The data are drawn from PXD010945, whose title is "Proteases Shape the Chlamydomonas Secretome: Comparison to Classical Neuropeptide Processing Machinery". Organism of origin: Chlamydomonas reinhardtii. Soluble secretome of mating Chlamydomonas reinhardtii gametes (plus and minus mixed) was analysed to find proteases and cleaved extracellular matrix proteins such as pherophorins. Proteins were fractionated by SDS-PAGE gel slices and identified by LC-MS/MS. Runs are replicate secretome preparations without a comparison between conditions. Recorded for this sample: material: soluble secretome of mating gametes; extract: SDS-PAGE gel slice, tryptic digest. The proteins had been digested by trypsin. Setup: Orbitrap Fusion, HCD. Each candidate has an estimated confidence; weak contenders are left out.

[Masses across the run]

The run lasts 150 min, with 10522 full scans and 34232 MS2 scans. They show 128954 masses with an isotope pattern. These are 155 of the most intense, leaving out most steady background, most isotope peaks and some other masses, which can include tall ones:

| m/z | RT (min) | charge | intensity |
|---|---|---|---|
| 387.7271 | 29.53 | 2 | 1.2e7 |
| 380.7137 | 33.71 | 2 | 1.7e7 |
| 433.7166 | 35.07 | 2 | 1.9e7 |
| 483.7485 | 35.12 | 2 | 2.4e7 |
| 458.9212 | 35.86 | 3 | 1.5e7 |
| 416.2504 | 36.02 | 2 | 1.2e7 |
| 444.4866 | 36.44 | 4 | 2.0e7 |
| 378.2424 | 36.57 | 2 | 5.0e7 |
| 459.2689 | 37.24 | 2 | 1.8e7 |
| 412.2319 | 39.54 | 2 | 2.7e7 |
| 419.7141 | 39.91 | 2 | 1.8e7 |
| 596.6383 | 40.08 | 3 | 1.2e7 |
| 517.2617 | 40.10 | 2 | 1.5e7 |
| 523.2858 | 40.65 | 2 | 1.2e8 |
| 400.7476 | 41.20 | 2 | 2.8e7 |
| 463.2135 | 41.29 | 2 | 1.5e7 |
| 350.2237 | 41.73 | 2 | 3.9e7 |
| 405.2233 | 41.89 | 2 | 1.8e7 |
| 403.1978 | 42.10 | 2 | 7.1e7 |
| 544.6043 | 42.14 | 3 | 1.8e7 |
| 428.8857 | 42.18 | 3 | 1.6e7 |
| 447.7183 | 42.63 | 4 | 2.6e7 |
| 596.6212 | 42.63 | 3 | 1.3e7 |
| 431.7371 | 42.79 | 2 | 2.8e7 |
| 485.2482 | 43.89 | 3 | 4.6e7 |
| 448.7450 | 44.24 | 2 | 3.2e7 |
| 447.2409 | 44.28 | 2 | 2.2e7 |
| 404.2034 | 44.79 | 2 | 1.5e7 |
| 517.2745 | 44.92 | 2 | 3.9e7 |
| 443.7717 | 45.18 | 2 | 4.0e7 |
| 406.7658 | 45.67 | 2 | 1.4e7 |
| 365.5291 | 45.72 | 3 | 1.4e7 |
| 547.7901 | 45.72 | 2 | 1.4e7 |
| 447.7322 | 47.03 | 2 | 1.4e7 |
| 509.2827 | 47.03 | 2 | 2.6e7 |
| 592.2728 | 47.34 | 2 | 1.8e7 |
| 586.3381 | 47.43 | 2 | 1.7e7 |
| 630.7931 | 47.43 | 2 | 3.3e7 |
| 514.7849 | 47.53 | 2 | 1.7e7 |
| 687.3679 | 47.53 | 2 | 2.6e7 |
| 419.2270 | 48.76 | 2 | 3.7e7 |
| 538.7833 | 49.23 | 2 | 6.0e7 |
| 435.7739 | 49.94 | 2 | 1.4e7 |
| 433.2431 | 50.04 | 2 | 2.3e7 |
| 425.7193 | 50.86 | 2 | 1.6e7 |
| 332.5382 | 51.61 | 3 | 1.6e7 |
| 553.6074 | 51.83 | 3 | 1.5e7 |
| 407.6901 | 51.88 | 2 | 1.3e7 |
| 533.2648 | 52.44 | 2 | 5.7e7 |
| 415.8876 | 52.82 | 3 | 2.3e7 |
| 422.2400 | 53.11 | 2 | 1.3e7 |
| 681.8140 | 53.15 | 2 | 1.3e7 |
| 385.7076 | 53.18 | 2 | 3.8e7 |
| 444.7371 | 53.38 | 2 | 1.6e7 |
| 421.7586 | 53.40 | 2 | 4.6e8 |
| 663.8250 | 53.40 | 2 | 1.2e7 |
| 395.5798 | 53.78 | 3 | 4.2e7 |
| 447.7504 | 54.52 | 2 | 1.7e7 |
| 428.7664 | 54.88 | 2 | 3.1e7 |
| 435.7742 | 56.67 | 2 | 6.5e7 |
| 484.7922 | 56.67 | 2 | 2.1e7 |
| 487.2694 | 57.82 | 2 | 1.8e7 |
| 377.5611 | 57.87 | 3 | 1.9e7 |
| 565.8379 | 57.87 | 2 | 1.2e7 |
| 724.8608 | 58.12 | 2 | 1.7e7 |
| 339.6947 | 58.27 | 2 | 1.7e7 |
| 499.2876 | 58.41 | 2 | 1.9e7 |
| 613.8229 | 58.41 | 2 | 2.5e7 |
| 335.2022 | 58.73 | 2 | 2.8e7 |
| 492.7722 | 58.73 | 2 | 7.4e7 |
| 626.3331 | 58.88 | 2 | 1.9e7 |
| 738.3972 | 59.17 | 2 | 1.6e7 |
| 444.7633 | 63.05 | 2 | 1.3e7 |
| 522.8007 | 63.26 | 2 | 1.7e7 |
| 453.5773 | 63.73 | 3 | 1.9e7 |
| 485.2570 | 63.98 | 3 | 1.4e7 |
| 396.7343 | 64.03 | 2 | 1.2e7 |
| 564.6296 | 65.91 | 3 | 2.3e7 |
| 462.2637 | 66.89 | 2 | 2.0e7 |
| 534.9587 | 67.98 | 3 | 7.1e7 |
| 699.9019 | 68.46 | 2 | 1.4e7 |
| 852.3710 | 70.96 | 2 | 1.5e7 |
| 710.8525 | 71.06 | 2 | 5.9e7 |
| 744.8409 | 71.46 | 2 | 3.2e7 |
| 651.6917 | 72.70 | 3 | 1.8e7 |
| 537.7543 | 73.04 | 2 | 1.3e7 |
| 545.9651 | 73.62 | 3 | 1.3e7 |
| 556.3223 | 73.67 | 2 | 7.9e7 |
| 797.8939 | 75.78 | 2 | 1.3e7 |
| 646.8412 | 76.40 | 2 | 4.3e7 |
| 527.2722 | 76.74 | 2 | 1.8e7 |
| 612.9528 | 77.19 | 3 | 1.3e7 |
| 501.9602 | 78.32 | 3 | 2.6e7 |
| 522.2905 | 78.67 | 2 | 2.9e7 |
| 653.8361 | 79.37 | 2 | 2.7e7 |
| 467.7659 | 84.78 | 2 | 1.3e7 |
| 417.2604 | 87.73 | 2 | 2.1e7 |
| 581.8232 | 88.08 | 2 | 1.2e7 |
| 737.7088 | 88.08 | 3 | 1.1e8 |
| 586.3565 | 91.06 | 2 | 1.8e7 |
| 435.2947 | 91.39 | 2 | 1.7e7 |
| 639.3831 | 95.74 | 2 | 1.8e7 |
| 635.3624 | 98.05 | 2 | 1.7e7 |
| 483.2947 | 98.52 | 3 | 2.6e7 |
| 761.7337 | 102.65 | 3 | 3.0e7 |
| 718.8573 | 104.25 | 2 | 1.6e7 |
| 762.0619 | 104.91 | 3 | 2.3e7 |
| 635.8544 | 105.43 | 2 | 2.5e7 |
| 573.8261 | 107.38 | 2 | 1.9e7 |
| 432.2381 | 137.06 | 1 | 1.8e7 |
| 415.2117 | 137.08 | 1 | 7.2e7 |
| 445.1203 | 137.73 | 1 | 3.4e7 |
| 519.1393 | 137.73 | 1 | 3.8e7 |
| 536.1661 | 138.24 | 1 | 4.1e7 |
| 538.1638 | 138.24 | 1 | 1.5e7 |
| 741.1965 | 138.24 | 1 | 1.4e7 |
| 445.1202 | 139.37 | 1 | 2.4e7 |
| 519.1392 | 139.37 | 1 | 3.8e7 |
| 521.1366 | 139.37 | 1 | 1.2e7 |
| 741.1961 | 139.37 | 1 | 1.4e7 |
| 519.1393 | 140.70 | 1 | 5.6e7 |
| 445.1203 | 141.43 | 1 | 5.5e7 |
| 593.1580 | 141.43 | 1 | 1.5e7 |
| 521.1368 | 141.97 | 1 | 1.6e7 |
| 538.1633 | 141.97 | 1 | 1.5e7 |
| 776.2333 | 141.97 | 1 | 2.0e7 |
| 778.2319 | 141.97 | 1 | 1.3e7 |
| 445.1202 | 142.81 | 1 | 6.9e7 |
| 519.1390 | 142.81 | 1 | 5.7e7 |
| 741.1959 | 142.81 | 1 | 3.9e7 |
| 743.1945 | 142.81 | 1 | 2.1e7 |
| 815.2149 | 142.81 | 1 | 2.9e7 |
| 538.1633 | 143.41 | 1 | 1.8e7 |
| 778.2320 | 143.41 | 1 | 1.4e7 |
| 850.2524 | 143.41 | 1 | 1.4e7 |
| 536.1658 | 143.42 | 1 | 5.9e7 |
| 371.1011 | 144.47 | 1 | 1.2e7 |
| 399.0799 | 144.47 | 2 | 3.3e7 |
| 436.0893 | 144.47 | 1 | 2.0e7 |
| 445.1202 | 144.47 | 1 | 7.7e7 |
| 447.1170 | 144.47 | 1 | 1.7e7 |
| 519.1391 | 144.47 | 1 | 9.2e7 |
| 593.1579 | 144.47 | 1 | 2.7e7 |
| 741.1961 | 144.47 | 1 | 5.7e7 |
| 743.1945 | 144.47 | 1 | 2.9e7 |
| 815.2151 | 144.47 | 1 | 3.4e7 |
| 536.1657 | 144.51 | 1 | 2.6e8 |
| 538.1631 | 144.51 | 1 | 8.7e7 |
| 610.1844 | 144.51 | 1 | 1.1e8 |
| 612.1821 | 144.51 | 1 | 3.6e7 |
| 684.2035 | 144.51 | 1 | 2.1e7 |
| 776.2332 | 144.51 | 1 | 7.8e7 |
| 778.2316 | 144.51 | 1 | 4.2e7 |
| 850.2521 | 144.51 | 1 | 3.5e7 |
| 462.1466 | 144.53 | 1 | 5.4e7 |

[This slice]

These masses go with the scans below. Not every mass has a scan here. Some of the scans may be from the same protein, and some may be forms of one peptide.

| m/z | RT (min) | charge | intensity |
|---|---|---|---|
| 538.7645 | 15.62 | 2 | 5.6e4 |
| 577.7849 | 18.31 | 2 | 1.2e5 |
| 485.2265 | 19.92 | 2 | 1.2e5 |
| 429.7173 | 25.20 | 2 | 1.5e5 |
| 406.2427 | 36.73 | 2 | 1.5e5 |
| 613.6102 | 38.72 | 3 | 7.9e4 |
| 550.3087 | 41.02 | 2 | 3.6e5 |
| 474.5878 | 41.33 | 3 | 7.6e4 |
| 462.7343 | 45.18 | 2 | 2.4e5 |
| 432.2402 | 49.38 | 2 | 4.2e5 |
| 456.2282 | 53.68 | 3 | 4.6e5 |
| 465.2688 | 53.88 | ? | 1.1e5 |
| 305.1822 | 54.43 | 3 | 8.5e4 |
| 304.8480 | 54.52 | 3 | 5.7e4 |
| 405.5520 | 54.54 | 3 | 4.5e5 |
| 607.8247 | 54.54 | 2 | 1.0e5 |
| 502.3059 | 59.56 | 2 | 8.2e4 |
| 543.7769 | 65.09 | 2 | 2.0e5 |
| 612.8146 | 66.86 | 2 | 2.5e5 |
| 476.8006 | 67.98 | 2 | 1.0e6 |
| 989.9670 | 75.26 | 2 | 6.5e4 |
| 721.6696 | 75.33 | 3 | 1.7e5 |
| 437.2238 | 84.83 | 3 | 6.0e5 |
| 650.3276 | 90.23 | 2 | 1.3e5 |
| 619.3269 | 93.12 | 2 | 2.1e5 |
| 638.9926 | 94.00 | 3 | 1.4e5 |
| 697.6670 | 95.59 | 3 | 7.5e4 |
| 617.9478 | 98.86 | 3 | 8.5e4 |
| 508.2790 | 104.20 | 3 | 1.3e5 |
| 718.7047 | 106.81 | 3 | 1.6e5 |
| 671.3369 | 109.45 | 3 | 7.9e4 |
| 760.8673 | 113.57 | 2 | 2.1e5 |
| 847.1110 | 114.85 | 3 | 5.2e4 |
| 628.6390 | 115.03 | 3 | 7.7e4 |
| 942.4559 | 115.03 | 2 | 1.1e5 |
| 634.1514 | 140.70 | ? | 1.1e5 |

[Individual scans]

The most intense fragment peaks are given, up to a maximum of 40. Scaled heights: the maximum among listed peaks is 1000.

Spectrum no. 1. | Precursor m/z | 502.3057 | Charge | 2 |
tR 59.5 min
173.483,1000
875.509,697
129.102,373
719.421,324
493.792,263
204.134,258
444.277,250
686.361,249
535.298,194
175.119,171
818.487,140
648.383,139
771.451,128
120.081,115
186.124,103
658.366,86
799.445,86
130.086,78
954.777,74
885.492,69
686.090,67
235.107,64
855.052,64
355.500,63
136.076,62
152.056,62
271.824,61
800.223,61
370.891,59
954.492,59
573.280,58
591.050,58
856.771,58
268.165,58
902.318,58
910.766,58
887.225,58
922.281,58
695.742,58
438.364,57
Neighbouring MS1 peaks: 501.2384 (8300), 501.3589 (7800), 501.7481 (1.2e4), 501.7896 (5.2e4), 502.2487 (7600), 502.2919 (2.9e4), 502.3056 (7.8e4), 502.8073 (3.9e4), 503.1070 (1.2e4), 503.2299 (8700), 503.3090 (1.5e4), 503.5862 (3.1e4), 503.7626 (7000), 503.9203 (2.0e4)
Annotation:
ion	m/z
y1	175.12
y4	535.30
y5	648.38
y6	719.42
y7	818.49
y8	875.51
b2	186.12
b3-NH3	268.17
prec-NH3++	493.79
F immonium	120.08
Best match: KGVAINFVR (0.99)
From: RNA helicase (CHLRE_03g199647v5, A0A2K3DZM1)

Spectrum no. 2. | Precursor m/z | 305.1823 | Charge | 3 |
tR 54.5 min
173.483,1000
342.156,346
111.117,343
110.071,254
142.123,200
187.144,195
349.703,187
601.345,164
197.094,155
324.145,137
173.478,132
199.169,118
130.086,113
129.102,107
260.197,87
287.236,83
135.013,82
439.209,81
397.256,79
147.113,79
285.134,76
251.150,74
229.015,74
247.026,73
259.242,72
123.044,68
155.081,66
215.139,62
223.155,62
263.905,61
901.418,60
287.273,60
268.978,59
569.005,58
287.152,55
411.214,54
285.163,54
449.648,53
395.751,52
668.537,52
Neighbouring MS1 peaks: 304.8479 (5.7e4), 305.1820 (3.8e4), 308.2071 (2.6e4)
Annotation:
ion	m/z
y1	147.11
y2	260.20
y3	397.26
y5	601.35
y6++	349.70
b2	215.14
y1-H2O	129.10
y1-NH3	130.09
a2	187.14
internal-GFH	342.16
internal-PGFH	439.21
H immonium	110.07
Best match: ITPGFHLK picked at isotope +1 (0.99)
From: Macro domain-containing protein (CHLRE_07g336850v5, A0A2K3DK97)

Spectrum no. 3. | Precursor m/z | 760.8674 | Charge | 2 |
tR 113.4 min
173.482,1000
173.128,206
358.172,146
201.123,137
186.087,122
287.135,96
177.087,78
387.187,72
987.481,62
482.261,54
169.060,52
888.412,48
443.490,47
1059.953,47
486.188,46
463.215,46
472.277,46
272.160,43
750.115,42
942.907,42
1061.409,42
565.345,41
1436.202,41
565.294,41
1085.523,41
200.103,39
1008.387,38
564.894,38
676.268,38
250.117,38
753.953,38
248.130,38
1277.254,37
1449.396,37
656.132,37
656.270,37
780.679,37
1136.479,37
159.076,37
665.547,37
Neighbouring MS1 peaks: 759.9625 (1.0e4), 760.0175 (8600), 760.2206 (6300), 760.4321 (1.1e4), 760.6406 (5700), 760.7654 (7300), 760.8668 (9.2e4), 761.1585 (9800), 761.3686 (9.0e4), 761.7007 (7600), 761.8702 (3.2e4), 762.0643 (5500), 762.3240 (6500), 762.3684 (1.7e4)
Annotation:
ion	m/z
y2	177.09
y5	463.22
b2	201.12
b3	272.16
b4	387.19
b8	888.41
b9	987.48
y2-H2O	159.08
y3-H2O	287.14
b5-H2O	482.26
a2	173.13
internal-ATGQ	358.17
Best match: SLADLMEQVATGQAS (0.99)
From: Inositol polyphosphate multikinase (CHLRE_12g555450v5, A8IYR0)

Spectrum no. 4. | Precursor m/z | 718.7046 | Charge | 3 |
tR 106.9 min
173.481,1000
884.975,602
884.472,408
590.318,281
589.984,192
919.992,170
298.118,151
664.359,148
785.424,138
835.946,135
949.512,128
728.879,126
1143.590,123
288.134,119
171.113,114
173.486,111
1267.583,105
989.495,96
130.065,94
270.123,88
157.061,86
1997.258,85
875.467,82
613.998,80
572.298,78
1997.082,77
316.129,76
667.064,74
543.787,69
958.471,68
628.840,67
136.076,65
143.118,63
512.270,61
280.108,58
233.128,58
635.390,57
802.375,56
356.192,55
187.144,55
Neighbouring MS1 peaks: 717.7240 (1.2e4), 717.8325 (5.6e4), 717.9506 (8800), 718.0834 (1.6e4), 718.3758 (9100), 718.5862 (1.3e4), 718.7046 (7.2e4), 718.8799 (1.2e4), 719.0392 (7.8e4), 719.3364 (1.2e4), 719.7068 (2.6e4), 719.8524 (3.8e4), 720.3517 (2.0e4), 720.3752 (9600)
Annotation:
ion	m/z
y5	635.39
y8	949.51
y9++	543.79
y10	1143.59
y10++	572.30
y11++	628.84
y12++	664.36
y13++	728.88
y14++	785.42
y15++	835.95
y16++	884.47
y16+++	589.98
y17++	919.99
b2	316.13
y7-NH3	875.47
b2-H2O	298.12
b15-NH3++	802.38
a2	288.13
internal-PTIEA	512.27
y16+++ isotope	590.32
y16++ isotope	884.98
Best match: EWAPTIEALGHGEQTVLFR (0.99)
From: Methyltransferase small domain-containing protein (CHLRE_13g578012v5, A0A2K3D051)

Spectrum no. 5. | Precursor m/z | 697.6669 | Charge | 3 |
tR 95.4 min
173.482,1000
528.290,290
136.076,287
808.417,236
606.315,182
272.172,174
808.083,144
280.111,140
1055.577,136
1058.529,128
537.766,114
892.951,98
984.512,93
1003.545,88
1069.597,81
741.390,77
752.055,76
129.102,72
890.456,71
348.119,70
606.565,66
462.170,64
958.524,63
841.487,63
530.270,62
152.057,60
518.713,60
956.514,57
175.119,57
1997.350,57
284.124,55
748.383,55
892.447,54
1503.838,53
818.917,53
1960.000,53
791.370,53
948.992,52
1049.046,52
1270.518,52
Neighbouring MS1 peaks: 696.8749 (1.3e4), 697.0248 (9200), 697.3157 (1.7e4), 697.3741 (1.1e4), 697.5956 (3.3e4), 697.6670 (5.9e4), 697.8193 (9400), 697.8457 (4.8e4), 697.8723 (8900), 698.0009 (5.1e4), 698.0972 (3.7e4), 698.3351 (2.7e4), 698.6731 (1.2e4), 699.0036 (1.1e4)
Annotation:
ion	m/z
y8	748.38
y10	958.52
y11	1055.58
y11++	528.29
y17++	892.45
b7++	462.17
b8++	518.71
y1-H2O	129.10
a2	280.11
y17++ isotope	892.95
Best match: C(+57.02)FDSFEHLPPLESGAGLSK (0.90)
From: Uncharacterized protein (CHLRE_16g669800v5, A0A2K3CUB1)

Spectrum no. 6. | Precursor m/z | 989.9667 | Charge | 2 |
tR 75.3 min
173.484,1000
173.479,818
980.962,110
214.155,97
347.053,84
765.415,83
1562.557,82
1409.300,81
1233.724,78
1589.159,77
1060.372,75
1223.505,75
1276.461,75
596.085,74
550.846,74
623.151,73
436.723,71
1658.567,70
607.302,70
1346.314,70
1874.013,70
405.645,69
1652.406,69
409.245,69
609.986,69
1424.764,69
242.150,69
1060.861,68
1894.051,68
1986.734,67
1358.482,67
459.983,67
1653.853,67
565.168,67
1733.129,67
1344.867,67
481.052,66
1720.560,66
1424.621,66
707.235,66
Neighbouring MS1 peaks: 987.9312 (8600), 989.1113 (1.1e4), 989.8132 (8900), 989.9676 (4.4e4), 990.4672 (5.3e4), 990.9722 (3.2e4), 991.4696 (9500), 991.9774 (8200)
Annotation:
ion	m/z
y6	765.42
y12	1424.62
b2	242.15
b4-NH3	409.25
a2	214.16
prec-H2O++	980.96
Best match: QILAEADENDDDVIQYK (0.60)
From: EF-hand domain-containing protein (CHLRE_07g347050v5, A0A2K3DL29), if the peptide is right

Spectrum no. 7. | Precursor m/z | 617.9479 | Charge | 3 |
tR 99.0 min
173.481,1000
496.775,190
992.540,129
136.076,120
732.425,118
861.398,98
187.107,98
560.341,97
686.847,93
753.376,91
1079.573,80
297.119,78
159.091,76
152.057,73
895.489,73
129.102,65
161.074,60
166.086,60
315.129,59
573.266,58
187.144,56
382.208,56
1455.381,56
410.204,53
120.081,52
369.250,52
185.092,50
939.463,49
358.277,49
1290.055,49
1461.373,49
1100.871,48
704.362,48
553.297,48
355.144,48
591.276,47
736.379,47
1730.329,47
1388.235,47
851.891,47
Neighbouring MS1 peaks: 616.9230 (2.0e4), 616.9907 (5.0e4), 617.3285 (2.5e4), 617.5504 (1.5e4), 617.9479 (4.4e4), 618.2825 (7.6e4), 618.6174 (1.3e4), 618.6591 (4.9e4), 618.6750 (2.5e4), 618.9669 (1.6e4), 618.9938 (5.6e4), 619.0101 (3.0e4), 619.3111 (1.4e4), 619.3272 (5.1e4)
Annotation:
ion	m/z
y4	553.30
y6	753.38
y7	939.46
y1-H2O	129.10
y14-H2O++	851.89
a2	161.07
Y immonium	136.08
W immonium	159.09
Best match: MGMTTIYDWAEDKYK (0.60)
From: Inositol polyphosphate multikinase (CHLRE_12g555450v5, A8IYR0), if the peptide is right
Likely interfering peptide: EGQIYLASPYTAAASALK, 3+, precursor 618.66. Ions: b3 315.13, y6 560.34, b5 591.28, b6 704.36, y8 732.43, y9 895.49, y10 992.54, y11 1079.57

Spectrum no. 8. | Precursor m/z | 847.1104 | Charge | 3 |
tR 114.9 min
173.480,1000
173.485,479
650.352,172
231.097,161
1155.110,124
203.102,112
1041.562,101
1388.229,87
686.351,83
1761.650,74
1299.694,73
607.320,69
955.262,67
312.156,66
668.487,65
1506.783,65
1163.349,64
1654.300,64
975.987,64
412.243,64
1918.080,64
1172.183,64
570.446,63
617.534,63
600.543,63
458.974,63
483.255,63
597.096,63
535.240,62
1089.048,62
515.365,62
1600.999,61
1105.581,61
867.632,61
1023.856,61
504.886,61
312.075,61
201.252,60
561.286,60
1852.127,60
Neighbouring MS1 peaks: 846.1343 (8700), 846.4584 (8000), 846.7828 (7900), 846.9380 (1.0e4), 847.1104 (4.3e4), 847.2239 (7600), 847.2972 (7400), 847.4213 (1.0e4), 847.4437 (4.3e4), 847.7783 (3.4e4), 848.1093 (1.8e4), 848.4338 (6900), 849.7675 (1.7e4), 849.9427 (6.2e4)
Annotation:
ion	m/z
y11	1299.69
y11++	650.35
y19++	1105.58
y20++	1155.11
b2	231.10
b3-H2O	312.16
a2	203.10
Best match: TEVETM(+15.99)LLHGLPQEELQALMLK (0.60)
From: EF-hand domain-containing protein (CHLRE_07g347050v5, A0A2K3DL29), if the peptide is right

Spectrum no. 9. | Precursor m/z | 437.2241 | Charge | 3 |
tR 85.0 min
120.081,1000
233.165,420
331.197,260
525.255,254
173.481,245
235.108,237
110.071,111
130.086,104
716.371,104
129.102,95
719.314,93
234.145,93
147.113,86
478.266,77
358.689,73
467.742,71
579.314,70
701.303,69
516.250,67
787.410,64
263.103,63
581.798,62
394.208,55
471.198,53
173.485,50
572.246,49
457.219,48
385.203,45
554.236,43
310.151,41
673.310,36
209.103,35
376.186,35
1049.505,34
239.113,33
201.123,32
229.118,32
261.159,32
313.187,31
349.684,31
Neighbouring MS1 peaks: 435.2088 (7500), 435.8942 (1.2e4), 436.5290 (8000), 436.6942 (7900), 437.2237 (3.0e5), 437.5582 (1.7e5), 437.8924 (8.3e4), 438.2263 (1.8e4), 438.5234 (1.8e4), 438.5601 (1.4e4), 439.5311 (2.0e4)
Annotation:
ion	m/z
y1	147.11
y2	234.15
y3	331.20
y4	478.27
y5	579.31
y6	716.37
y6++	358.69
y7	787.41
y7++	394.21
y8++	467.74
y9	1049.51
y9++	525.26
y10++	581.80
b2	261.16
b3	376.19
y1-H2O	129.10
y1-NH3	130.09
y3-H2O	313.19
y6-H2O++	349.68
y7-H2O++	385.20
y9-H2O++	516.25
a2	233.17
internal-ID-CO	201.12
internal-AH	209.10
internal-ID	229.12
internal-DF-CO	235.11
internal-HT	239.11
internal-DF	263.10
internal-AHT	310.15
internal-FAHT	457.22
internal-DFAH	471.20
H immonium	110.07
F immonium	120.08
Best match: FIDFAHTFPSK (0.99)
From: Inositol polyphosphate multikinase (CHLRE_12g555450v5, A8IYR0)

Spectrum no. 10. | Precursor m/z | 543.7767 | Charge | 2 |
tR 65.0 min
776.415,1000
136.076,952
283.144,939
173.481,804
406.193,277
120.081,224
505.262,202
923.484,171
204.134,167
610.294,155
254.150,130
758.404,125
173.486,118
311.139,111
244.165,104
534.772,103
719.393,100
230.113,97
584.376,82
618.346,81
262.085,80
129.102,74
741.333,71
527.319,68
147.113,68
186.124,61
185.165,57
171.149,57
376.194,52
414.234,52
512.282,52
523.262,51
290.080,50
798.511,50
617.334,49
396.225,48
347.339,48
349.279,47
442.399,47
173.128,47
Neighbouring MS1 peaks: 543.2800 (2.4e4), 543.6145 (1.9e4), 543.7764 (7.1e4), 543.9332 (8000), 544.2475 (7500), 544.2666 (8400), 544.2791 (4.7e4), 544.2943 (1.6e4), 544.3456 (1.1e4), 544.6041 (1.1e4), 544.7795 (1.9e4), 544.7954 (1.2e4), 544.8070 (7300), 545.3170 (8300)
Annotation:
ion	m/z
y1	147.11
y2	204.13
y4	406.19
y5	505.26
y6	618.35
y7	719.39
y8	776.42
y9	923.48
b2	311.14
y1-H2O	129.10
y2-H2O	186.12
y8-H2O	758.40
a2	283.14
prec-H2O++	534.77
F immonium	120.08
Y immonium	136.08
Best match: YFGTLVSDGK (0.99)
From: Inositol polyphosphate multikinase (CHLRE_12g555450v5, A8IYR0)

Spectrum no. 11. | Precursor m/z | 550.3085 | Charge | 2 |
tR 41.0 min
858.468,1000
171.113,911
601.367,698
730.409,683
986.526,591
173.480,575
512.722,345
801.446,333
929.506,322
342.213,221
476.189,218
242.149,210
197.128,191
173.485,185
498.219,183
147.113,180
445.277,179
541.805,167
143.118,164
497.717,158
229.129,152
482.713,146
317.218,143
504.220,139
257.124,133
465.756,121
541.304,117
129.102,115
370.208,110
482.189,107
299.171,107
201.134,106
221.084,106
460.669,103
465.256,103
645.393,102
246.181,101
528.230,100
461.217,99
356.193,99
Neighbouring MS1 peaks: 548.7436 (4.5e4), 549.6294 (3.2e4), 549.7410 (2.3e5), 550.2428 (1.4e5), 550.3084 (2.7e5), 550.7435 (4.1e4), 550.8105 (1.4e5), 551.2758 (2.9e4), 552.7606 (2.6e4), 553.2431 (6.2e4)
Annotation:
ion	m/z
y1	147.11
y2	246.18
y3	317.22
y4	445.28
y6	601.37
y7	730.41
y8	801.45
y9	858.47
y10	929.51
y10++	465.26
y11	986.53
b2	171.11
b3	242.15
b4	299.17
b5	370.21
y1-H2O	129.10
a2	143.12
a5	342.21
prec-H2O++	541.30
internal-GAGA	257.12
internal-GVQA	356.19
y10++ isotope	465.76
Best match: LGAGAEGVQAVK (0.99)
From: Uncharacterized protein (CHLRE_16g669800v5, A0A2K3CUB1)

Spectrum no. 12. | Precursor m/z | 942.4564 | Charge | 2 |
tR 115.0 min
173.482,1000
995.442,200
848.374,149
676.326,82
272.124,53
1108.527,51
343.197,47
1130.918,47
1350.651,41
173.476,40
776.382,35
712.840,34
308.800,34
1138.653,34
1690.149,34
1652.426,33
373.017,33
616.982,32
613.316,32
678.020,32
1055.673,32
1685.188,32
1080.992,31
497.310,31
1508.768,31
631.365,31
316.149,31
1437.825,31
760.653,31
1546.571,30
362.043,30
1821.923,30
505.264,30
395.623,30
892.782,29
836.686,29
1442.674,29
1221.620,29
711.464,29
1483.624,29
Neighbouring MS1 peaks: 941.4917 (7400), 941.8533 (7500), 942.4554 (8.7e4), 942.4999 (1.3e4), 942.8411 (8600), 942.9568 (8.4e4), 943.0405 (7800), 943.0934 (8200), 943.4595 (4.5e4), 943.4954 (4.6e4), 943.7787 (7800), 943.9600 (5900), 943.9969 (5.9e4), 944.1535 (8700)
Annotation:
ion	m/z
y6	676.33
y8	848.37
y9	995.44
y10	1108.53
y11	1221.62
y12	1350.65
b3	272.12
b7	776.38
internal-ESV	316.15
internal-VYEL	505.26
Best match: EAAVYELIFGDADESVR (0.90)
From: Inositol polyphosphate multikinase (CHLRE_12g555450v5, A8IYR0)

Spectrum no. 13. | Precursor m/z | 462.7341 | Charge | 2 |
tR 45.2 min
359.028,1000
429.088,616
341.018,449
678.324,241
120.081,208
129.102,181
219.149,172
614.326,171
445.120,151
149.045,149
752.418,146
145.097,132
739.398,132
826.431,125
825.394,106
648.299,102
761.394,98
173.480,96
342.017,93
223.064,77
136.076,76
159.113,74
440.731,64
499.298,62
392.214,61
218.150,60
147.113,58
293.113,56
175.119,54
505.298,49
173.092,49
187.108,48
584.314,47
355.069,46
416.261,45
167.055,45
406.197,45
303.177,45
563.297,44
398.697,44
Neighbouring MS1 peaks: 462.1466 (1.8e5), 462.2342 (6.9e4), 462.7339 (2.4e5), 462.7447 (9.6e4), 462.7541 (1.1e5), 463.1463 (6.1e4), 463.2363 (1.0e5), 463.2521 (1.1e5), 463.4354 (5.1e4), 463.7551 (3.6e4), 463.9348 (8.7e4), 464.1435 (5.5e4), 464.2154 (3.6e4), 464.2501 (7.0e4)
Annotation:
ion	m/z
y1	175.12
y2	303.18
y3	416.26
y4	563.30
y5	678.32
y6	825.39
y4-CH4SO	499.30
y5-CH4SO	614.33
y6-CH4SO	761.39
a2	219.15
F immonium	120.08
Best match: VFDM(+15.99)IQR (0.99)
From: RNA helicase (CHLRE_03g199647v5, A0A2K3DZM1)

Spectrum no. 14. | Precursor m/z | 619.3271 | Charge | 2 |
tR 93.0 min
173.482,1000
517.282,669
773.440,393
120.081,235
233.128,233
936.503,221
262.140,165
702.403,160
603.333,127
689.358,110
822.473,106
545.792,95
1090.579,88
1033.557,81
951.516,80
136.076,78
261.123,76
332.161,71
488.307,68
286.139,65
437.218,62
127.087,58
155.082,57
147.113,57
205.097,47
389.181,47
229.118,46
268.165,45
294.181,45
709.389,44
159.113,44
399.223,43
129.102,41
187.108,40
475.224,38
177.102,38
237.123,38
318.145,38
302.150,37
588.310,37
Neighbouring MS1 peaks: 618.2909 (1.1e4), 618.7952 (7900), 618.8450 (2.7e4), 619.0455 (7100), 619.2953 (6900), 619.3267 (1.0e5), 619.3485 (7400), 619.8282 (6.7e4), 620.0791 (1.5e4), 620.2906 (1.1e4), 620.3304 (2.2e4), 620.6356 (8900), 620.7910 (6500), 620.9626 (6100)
Annotation:
ion	m/z
y1	147.11
y2	262.14
y4	488.31
y5	603.33
y6	702.40
y7	773.44
y8	936.50
y9	1033.56
y9++	517.28
y10	1090.58
y10++	545.79
b2	205.10
b3	302.15
y1-H2O	129.10
a2	177.10
internal-GP-CO	127.09
internal-GP	155.08
internal-DL	229.12
internal-PY-CO	233.13
internal-PY	261.12
internal-AVD	286.14
internal-GPY	318.15
internal-PYA	332.16
internal-GPYA	389.18
internal-AVDL	399.22
F immonium	120.08
Y immonium	136.08
Best match: FGPYAVDLIDK (0.99)
From: Uncharacterized protein (CHLRE_16g669800v5, A0A2K3CUB1)

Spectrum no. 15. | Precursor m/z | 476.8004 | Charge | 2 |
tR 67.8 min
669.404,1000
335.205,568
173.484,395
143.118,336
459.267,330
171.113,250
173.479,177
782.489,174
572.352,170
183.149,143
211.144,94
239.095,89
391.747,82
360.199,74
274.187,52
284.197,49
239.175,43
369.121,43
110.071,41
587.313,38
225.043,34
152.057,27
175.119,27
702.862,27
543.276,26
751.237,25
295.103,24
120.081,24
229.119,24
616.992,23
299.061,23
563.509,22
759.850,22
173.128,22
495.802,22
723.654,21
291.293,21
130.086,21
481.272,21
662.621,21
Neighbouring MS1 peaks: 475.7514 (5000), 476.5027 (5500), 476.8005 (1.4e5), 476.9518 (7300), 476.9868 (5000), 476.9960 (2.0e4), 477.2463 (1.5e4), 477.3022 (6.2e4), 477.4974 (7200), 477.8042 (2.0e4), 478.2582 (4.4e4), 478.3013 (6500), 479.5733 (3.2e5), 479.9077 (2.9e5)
Annotation:
ion	m/z
y1	175.12
y3	360.20
y4	459.27
y5	572.35
y6	669.40
y6++	335.21
y7	782.49
y7++	391.75
b2	171.11
b3	284.20
a2	143.12
internal-LP-CO	183.15
internal-LP	211.14
Best match: AVLPIVQGR (0.99)
From: RNA helicase (CHLRE_03g199647v5, A0A2K3DZM1)

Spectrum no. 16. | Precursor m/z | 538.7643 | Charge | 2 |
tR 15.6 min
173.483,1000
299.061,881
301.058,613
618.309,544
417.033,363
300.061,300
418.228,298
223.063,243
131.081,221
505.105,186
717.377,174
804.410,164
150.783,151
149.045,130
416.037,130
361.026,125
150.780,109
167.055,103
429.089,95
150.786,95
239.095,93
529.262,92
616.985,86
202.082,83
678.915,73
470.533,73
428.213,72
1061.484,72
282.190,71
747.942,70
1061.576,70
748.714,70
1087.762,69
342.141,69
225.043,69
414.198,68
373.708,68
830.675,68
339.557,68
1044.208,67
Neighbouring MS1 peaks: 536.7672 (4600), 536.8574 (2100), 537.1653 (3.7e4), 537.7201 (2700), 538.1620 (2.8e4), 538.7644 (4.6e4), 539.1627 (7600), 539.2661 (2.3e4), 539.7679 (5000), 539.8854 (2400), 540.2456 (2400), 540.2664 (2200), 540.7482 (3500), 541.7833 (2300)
Annotation:
ion	m/z
y4	418.23
y6	618.31
y7	717.38
y8	804.41
y5-H2O	529.26
b4-H2O	342.14
a2	131.08
Best match: SANSVAEPSSK (0.90)
From: Methyltransferase small domain-containing protein (CHLRE_13g578012v5, A0A2K3D051)

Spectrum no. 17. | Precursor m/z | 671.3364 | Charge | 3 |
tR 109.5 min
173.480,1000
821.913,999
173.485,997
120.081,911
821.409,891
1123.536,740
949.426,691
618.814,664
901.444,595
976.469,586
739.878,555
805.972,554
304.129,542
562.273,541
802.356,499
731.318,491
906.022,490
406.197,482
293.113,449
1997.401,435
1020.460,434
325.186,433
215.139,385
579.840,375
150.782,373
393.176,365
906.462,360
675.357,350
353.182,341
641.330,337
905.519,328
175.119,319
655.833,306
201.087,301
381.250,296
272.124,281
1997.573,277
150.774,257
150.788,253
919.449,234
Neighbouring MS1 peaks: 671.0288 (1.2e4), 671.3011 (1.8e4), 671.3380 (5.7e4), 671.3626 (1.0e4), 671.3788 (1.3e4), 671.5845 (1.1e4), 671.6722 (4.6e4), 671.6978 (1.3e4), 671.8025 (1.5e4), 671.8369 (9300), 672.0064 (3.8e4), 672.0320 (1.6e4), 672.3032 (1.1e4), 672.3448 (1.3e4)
Compared with scan 12, this peptide measures about 128.09 Da heavier. The peaks in common include that scan's b3. Moved by the same mass: that scan's y8 to 976.47 (y9 here), y9 to 1123.54 (y10 here).
Annotation:
ion	m/z
y8	919.45
y9	976.47
y10	1123.54
y10++	562.27
y11++	618.81
y12++	675.36
y13++	739.88
y14++	821.41
y16++	906.46
b2	201.09
b3	272.12
y8-H2O	901.44
b4-H2O	353.18
internal-YEL	406.20
F immonium	120.08
y14++ isotope	821.91
Best match: EAAVYELIFGDADESVRK (0.99)
From: Inositol polyphosphate multikinase (CHLRE_12g555450v5, A8IYR0)

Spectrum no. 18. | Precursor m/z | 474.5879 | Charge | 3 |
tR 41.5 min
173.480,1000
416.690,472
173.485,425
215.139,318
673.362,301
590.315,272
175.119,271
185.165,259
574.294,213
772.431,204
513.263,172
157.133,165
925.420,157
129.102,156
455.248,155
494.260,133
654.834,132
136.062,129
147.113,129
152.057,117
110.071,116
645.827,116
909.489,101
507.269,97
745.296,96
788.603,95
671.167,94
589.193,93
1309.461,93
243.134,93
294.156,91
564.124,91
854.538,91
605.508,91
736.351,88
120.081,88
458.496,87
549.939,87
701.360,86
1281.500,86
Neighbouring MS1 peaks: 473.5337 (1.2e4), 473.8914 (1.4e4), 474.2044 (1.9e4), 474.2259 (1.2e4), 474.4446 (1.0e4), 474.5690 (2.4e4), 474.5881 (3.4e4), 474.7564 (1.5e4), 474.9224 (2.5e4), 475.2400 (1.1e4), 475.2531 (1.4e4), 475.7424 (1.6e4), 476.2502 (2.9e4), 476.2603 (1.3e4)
Annotation:
ion	m/z
y1	175.12
y6	574.29
y7	673.36
y8	772.43
y9	909.49
y9++	455.25
y12++	590.32
y13++	654.83
b2	243.13
b5	513.26
y13-H2O++	645.83
a2	215.14
internal-GVH	294.16
H immonium	110.07
Best match: LENGVHVVSGTPGR (0.99)
From: RNA helicase (CHLRE_03g199647v5, A0A2K3DZM1)

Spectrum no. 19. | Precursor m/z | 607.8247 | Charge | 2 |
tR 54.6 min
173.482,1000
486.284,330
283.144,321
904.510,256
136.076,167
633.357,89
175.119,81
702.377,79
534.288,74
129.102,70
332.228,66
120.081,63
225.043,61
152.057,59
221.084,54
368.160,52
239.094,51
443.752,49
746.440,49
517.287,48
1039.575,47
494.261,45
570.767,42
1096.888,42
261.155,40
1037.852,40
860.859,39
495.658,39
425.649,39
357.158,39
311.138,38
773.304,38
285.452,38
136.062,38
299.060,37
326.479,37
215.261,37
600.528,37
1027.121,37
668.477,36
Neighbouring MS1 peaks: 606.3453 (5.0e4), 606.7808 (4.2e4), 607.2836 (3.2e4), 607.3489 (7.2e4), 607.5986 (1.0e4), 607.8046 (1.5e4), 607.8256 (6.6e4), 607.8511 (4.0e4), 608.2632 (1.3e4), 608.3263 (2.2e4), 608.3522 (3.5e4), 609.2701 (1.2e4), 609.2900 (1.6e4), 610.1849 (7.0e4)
Against scan 10, this peptide measures about 128.10 Da heavier. Shared peaks include that scan's b2. Shifted by that mass: that scan's y2 to 332.23 (y3 here), y4 to 534.29 (y5 here), y5 to 633.36 (y6 here), y6 to 746.44 (y7 here), y8 to 904.51 (y9 here).
Annotation:
ion	m/z
y3	332.23
y5	534.29
y6	633.36
y7	746.44
y9	904.51
b2	311.14
b3	368.16
y1-H2O	129.10
y9-H2O++	443.75
y10-H2O++	517.29
a2	283.14
F immonium	120.08
Y immonium	136.08
Best match: YFGTLVSDGKK (0.99)
From: Inositol polyphosphate multikinase (CHLRE_12g555450v5, A8IYR0)

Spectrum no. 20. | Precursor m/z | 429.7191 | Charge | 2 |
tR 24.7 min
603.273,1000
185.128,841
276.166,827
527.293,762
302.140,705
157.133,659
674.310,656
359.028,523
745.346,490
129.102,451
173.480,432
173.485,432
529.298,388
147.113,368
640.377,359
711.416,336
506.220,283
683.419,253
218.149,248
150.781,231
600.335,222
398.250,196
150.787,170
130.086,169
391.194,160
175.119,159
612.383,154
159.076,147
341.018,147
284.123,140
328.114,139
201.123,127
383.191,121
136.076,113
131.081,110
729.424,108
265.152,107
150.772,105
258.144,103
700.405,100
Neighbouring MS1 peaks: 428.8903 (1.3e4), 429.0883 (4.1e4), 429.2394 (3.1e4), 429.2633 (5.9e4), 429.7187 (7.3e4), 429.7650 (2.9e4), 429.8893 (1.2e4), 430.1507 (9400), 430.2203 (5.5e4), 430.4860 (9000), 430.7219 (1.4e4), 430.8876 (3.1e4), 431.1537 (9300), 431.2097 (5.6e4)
Annotation:
ion	m/z
y1	175.12
y2	276.17
y3	391.19
y4	506.22
y5	603.27
y5++	302.14
y6	674.31
y7	745.35
b2	185.13
a2	157.13
internal-APD	284.12
internal-PDD	328.11
Best match: LAAPDDTR (0.99)
From: Uncharacterized protein (CHLRE_16g669800v5, A0A2K3CUB1)

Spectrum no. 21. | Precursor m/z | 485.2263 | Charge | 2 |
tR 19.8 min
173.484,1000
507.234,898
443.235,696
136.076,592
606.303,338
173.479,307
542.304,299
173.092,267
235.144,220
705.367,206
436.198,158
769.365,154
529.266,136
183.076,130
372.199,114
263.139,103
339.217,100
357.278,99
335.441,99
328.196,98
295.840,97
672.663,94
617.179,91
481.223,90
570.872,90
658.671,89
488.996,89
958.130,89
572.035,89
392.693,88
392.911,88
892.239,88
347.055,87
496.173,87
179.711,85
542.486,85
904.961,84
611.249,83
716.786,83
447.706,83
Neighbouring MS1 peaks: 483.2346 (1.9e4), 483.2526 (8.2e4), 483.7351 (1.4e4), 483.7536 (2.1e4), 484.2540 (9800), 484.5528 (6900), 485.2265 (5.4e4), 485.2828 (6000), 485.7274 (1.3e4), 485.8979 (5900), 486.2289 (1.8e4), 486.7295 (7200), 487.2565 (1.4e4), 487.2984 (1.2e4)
Annotation:
ion	m/z
y3	436.20
y4	507.23
y5	606.30
y6	769.37
y3-CH4SO	372.20
y4-CH4SO	443.24
y5-CH4SO	542.30
y6-CH4SO	705.37
b2-H2O	183.08
a2	173.09
Y immonium	136.08
Best match: EAYVANM(+15.99)R (0.99)
From: EF-hand domain-containing protein (CHLRE_07g347050v5, A0A2K3DL29)

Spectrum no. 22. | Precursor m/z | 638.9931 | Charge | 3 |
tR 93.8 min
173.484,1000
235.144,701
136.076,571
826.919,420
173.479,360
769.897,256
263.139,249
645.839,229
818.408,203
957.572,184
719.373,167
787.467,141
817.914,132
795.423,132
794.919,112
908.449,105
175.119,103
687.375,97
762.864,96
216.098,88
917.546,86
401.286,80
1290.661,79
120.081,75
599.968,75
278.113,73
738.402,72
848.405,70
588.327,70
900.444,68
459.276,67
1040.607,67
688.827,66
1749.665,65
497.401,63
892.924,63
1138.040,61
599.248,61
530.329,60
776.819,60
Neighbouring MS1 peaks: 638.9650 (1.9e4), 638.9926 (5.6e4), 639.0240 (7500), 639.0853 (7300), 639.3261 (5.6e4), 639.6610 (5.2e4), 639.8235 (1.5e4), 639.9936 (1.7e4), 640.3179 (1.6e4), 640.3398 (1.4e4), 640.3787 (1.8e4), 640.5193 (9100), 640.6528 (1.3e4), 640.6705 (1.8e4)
Annotation:
ion	m/z
y1	175.12
y3	401.29
y4	530.33
y6	787.47
y8	957.57
y10++	588.33
y11	1290.66
y11++	645.84
y12++	719.37
y13++	769.90
y14++	826.92
y15++	908.45
b2	263.14
y9-CH4SO	1040.61
y12-CH4SO++	687.38
y14-CH4SO++	794.92
y14-H2O++	817.91
y14-NH3++	818.41
a2	235.14
internal-NT	216.10
internal-YN	278.11
F immonium	120.08
Y immonium	136.08
y14-CH4SO++ isotope	795.42
Best match: VYNTFDAM(+15.99)GLKEELLR (0.99)
From: RNA helicase (CHLRE_03g199647v5, A0A2K3DZM1)

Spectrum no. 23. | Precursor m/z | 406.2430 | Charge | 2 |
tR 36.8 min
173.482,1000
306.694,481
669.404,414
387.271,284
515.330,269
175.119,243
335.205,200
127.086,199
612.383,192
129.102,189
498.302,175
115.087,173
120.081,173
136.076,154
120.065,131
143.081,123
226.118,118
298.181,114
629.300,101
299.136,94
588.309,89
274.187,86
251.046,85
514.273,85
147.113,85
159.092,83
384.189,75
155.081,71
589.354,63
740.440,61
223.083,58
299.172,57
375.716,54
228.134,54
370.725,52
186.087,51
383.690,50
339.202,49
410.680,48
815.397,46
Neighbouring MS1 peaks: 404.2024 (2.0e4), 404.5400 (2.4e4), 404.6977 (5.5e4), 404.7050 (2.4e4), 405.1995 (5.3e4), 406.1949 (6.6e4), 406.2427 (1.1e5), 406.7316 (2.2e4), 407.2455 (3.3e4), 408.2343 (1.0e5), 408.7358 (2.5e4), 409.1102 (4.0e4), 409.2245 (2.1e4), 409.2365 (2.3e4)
Annotation:
ion	m/z
y1	175.12
y2	274.19
y3	387.27
y4	515.33
y5	612.38
y5++	306.69
y6	669.40
y6++	335.21
y7	740.44
y7++	370.73
b2	143.08
y4-NH3	498.30
y5-NH3++	298.18
a2	115.09
internal-GP-CO	127.09
internal-GP	155.08
internal-PQ	226.12
internal-PQL	339.20
Best match: AAGPQLVR (0.99)
From: Macro domain-containing protein (CHLRE_07g336850v5, A0A2K3DK97)

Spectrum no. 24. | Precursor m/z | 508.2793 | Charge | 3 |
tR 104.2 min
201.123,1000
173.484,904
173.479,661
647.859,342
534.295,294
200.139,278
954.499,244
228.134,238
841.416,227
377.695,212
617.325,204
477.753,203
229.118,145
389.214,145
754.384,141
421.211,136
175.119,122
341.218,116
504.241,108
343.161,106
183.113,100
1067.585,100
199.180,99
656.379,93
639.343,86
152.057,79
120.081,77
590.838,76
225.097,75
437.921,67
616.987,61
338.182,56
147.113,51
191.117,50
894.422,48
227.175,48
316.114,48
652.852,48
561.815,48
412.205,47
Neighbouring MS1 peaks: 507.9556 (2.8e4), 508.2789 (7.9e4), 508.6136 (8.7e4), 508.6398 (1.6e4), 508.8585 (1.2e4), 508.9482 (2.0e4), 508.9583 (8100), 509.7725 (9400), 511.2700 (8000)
Annotation:
ion	m/z
y1	175.12
y3	389.21
y4	504.24
y5	617.33
y6	754.38
y6++	377.70
y7	841.42
y7++	421.21
y8	954.50
y8++	477.75
y9	1067.59
y9++	534.30
y10++	590.84
y11++	647.86
b2	229.12
b3	343.16
y7-H2O++	412.21
y11-NH3++	639.34
a2	201.12
internal-LI-CO	199.18
internal-IN-CO	200.14
internal-SH	225.10
internal-LI	227.18
internal-IN	228.13
internal-LSH	338.18
internal-INL	341.22
Best match: DINLILSHIDVDR (0.99)
From: EF-hand domain-containing protein (CHLRE_07g347050v5, A0A2K3DL29)

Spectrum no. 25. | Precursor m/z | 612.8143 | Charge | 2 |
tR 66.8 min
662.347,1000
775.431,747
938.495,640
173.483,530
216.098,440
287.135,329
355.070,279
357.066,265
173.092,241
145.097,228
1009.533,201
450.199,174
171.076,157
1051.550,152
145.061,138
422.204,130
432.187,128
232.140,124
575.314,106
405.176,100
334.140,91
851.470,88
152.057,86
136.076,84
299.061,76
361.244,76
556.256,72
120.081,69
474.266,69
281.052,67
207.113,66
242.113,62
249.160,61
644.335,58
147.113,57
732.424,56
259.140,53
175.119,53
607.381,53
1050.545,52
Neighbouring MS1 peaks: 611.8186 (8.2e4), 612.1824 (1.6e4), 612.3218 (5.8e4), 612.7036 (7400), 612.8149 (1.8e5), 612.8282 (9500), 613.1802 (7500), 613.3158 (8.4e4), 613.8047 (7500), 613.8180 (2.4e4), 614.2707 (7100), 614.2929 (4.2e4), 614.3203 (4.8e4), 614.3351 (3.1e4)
Annotation:
ion	m/z
y1	175.12
y2	232.14
y4	474.27
y5	575.31
y6	662.35
y7	775.43
y8	938.50
y9	1009.53
b2	145.06
b3	216.10
b4	287.14
b5	450.20
y6-H2O	644.34
b5-H2O	432.19
a4	259.14
a5	422.20
Y immonium	136.08
Best match: SGAAYISTLEGR (0.99)
From: folate gamma-glutamyl hydrolase (CHLRE_06g275050v5, A8HVE0)

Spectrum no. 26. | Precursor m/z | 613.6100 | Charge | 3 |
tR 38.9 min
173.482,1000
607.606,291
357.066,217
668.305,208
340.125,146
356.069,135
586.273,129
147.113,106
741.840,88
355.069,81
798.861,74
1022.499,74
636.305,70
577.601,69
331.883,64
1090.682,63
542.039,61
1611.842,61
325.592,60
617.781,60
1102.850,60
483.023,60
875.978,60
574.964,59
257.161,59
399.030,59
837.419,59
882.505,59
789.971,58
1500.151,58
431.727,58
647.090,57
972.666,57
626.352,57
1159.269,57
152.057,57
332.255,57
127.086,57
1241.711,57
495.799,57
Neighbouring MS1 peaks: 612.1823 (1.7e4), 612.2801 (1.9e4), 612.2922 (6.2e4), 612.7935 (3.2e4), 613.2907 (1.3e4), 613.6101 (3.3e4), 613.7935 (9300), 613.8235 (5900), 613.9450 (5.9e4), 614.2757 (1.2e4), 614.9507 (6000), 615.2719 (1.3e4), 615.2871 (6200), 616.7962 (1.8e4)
Annotation:
ion	m/z
y1	147.11
y5	636.31
y11++	617.78
y12++	668.31
y13++	741.84
y14++	798.86
y2-H2O	257.16
b3-NH3	340.13
prec-H2O+++	607.61
Best match: QNNFTVASM(+15.99)HGDM(+15.99)VQK (0.90)
From: RNA helicase (CHLRE_03g199647v5, A0A2K3DZM1)

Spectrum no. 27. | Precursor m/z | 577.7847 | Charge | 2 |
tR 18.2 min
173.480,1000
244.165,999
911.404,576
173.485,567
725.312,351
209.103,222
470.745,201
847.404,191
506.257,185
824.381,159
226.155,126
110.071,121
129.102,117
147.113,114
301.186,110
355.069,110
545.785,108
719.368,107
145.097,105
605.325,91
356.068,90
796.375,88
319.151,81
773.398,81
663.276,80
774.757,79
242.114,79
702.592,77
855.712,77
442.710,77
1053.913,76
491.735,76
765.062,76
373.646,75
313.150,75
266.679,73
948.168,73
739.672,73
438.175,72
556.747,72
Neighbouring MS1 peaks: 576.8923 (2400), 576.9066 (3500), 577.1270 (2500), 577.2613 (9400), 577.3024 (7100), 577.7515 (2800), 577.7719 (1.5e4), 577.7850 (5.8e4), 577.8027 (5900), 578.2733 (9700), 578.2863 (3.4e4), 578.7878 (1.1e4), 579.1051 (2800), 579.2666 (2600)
Annotation:
ion	m/z
y1	147.11
y2	244.17
b2	209.10
b7	796.38
b8	911.40
y1-H2O	129.10
y2-H2O	226.16
b3-H2O	319.15
b8-CH4SO	847.40
prec-CH4SO++	545.79
H immonium	110.07
Best match: HAQAM(+15.99)QLDPK (0.90)
From: Methyltransferase small domain-containing protein (CHLRE_13g578012v5, A0A2K3D051)

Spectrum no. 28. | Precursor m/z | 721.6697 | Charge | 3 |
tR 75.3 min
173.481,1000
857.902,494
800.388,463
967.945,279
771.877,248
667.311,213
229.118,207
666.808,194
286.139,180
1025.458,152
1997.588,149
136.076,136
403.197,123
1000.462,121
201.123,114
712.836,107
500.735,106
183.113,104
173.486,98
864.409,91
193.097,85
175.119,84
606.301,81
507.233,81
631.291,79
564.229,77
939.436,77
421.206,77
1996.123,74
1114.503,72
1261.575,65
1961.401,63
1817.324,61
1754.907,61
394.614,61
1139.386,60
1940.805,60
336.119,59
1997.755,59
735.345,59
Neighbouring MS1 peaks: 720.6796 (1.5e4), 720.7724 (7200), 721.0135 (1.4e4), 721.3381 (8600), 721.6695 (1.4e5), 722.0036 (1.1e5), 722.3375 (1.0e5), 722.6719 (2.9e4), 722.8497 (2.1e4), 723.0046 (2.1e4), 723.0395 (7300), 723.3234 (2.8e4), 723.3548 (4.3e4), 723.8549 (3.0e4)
Annotation:
ion	m/z
y1	175.12
y4	507.23
y5	606.30
y6	735.35
y8	1000.46
y8++	500.74
y9	1114.50
y10	1261.58
y10++	631.29
y11++	666.81
y13++	771.88
y14++	800.39
y15++	857.90
y16++	939.44
y17++	967.95
y18++	1025.46
b2	229.12
b3	286.14
b5	564.23
a2	201.12
internal-DGY	336.12
Y immonium	136.08
y11++ isotope	667.31
Best match: LDGYDGPIAFNHQEVTAC(+57.02)R (0.99)
From: Nudix hydrolase domain-containing protein (CHLRE_08g381800v5, A0A2K3DI36)

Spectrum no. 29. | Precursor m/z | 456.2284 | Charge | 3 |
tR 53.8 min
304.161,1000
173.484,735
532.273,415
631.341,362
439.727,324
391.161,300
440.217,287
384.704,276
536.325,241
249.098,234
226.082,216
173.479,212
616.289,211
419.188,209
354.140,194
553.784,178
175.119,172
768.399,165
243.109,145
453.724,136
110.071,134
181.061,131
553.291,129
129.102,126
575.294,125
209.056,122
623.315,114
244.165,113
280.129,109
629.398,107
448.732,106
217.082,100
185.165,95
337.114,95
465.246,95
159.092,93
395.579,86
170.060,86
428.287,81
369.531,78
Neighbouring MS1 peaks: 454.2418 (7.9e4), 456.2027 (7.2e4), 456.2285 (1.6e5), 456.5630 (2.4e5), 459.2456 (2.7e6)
Annotation:
ion	m/z
y1	175.12
y2	304.16
y3	419.19
y4	532.27
y5	631.34
y6	768.40
y6++	384.70
y7++	448.73
y7-H2O++	439.73
y7-NH3++	440.22
y9-H2O++	553.29
y9-NH3++	553.78
b2-H2O	226.08
b3-H2O	354.14
internal-NQ	243.11
internal-HVLD	465.25
H immonium	110.07
Best match: ENQVQHVLDER (0.99)
From: Uncharacterized protein (CHLRE_16g669800v5, A0A2K3CUB1)

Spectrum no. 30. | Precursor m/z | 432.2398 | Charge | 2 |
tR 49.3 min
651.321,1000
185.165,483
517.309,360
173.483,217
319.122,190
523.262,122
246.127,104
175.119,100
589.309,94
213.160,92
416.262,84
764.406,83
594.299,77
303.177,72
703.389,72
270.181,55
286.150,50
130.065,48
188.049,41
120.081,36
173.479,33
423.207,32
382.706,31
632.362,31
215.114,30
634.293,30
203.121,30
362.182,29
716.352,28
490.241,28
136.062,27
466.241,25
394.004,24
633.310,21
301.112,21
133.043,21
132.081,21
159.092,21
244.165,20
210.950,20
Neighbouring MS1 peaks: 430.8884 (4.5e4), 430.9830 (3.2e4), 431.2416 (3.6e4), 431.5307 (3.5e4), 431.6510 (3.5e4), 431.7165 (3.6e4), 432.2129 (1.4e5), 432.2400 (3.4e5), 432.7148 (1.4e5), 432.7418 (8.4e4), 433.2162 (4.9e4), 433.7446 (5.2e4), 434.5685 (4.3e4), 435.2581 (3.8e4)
Annotation:
ion	m/z
y1	175.12
y4	466.24
y5	523.26
y6	594.30
y7	651.32
y8	764.41
y8++	382.71
b2	213.16
b3	270.18
y2-NH3	215.11
y3-NH3	362.18
y7-H2O	633.31
y7-NH3	634.29
a2	185.17
F immonium	120.08
Best match: VIGAGSFGR (0.99)
From: Uncharacterized protein (CHLRE_16g669800v5, A0A2K3CUB1)

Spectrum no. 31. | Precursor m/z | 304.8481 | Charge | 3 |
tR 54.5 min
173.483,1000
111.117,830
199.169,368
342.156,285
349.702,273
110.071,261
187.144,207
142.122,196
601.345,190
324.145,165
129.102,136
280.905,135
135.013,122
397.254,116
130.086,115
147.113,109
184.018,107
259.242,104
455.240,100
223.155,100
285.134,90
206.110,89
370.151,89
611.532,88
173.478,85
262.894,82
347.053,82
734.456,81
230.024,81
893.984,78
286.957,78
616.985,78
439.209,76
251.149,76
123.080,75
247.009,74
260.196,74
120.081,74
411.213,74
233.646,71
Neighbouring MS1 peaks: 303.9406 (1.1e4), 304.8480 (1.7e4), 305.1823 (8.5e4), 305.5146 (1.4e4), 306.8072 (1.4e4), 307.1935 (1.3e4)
Annotation:
ion	m/z
y1	147.11
y2	260.20
y3	397.25
y5	601.35
y6++	349.70
y1-H2O	129.10
y1-NH3	130.09
a2	187.14
internal-GFH	342.16
internal-PGFH	439.21
internal-GFHL	455.24
H immonium	110.07
F immonium	120.08
Best match: ITPGFHLK (0.95)
From: Macro domain-containing protein (CHLRE_07g336850v5, A0A2K3DK97)

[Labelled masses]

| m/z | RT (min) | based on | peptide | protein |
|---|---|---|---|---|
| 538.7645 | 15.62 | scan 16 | SANSVAEPSSK | Methyltransferase small domain-containing protein (A0A2K3D051) |
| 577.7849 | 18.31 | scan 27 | HAQAM(+15.99)QLDPK | Methyltransferase small domain-containing protein (A0A2K3D051) |
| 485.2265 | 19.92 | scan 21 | EAYVANM(+15.99)R | EF-hand domain-containing protein (A0A2K3DL29) |
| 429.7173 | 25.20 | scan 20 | LAAPDDTR | Uncharacterized protein (A0A2K3CUB1) |
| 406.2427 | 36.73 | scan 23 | AAGPQLVR | Macro domain-containing protein (A0A2K3DK97) |
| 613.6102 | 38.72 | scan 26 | QNNFTVASM(+15.99)HGDM(+15.99)VQK | RNA helicase (A0A2K3DZM1) |
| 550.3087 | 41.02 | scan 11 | LGAGAEGVQAVK | Uncharacterized protein (A0A2K3CUB1) |
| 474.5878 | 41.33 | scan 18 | LENGVHVVSGTPGR | RNA helicase (A0A2K3DZM1) |
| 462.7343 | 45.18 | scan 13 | VFDM(+15.99)IQR | RNA helicase (A0A2K3DZM1) |
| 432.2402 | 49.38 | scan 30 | VIGAGSFGR | Uncharacterized protein (A0A2K3CUB1) |
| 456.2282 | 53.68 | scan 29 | ENQVQHVLDER | Uncharacterized protein (A0A2K3CUB1) |
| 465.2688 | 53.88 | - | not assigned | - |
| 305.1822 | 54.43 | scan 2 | ITPGFHLK picked at isotope +1 | Macro domain-containing protein (A0A2K3DK97) |
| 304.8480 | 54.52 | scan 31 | ITPGFHLK | Macro domain-containing protein (A0A2K3DK97) |
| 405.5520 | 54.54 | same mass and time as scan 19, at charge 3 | YFGTLVSDGKK | Inositol polyphosphate multikinase (A8IYR0) |
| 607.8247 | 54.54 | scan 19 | YFGTLVSDGKK | Inositol polyphosphate multikinase (A8IYR0) |
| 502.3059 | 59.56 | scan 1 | KGVAINFVR | RNA helicase (A0A2K3DZM1) |
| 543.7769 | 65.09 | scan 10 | YFGTLVSDGK | Inositol polyphosphate multikinase (A8IYR0) |
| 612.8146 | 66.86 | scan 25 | SGAAYISTLEGR | folate gamma-glutamyl hydrolase (A8HVE0) |
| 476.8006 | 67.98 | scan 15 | AVLPIVQGR | RNA helicase (A0A2K3DZM1) |
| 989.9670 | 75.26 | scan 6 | QILAEADENDDDVIQYK (uncertain) | EF-hand domain-containing protein (A0A2K3DL29), if the peptide is right |
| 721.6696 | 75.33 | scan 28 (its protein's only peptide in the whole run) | LDGYDGPIAFNHQEVTAC(+57.02)R | Nudix hydrolase domain-containing protein (A0A2K3DI36) (rests on one peptide) |
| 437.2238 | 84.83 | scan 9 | FIDFAHTFPSK | Inositol polyphosphate multikinase (A8IYR0) |
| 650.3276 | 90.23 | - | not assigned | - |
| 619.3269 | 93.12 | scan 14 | FGPYAVDLIDK | Uncharacterized protein (A0A2K3CUB1) |
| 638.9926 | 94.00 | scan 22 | VYNTFDAM(+15.99)GLKEELLR | RNA helicase (A0A2K3DZM1) |
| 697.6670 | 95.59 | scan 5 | C(+57.02)FDSFEHLPPLESGAGLSK | Uncharacterized protein (A0A2K3CUB1) |
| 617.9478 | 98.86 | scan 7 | MGMTTIYDWAEDKYK (uncertain) | Inositol polyphosphate multikinase (A8IYR0), if the peptide is right |
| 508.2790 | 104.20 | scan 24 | DINLILSHIDVDR | EF-hand domain-containing protein (A0A2K3DL29) |
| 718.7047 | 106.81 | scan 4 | EWAPTIEALGHGEQTVLFR | Methyltransferase small domain-containing protein (A0A2K3D051) |
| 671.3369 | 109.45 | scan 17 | EAAVYELIFGDADESVRK | Inositol polyphosphate multikinase (A8IYR0) |
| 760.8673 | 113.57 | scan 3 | SLADLMEQVATGQAS | Inositol polyphosphate multikinase (A8IYR0) |
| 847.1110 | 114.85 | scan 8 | TEVETM(+15.99)LLHGLPQEELQALMLK (uncertain) | EF-hand domain-containing protein (A0A2K3DL29), if the peptide is right |
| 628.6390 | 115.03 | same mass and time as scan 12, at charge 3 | EAAVYELIFGDADESVR | Inositol polyphosphate multikinase (A8IYR0) |
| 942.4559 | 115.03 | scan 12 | EAAVYELIFGDADESVR | Inositol polyphosphate multikinase (A8IYR0) |
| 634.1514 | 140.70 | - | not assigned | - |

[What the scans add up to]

- Scans 1, 13, 15, 18, 22 and 26: 6 peptides of RNA helicase (CHLRE_03g199647v5, A0A2K3DZM1). These scans cover residues 24-39, 56-64, 141-161, 287-302 and 362-370 of its 399 residues.
- Scans 2, 23 and 31: 2 peptides of Macro domain-containing protein (CHLRE_07g336850v5, A0A2K3DK97). These scans cover residues 50-57 and 78-85 of its 266 residues.
- Scans 3, 9, 10, 12, 17 and 19: 6 peptides of Inositol polyphosphate multikinase (CHLRE_12g555450v5, A8IYR0). These scans cover residues 60-77, 90-100, 252-262 and 275-289 of its 289 residues. Scan 7 may belong here too.
- Scans 4, 16 and 27: 3 peptides of Methyltransferase small domain-containing protein (CHLRE_13g578012v5, A0A2K3D051). These scans cover residues 29-39, 53-71 and 109-118 of its 625 residues.
- Scans 5, 11, 14, 20, 29 and 30: 6 peptides of Uncharacterized protein (CHLRE_16g669800v5, A0A2K3CUB1). These scans cover residues 101-109, 135-145, 315-325, 335-346 and 372-398 of its 413 residues.
- Scans 21 and 24: 2 peptides of EF-hand domain-containing protein (CHLRE_07g347050v5, A0A2K3DL29). These scans cover residues 237-249 and 474-481 of its 500 residues. Scans 6 and 8 may belong here too.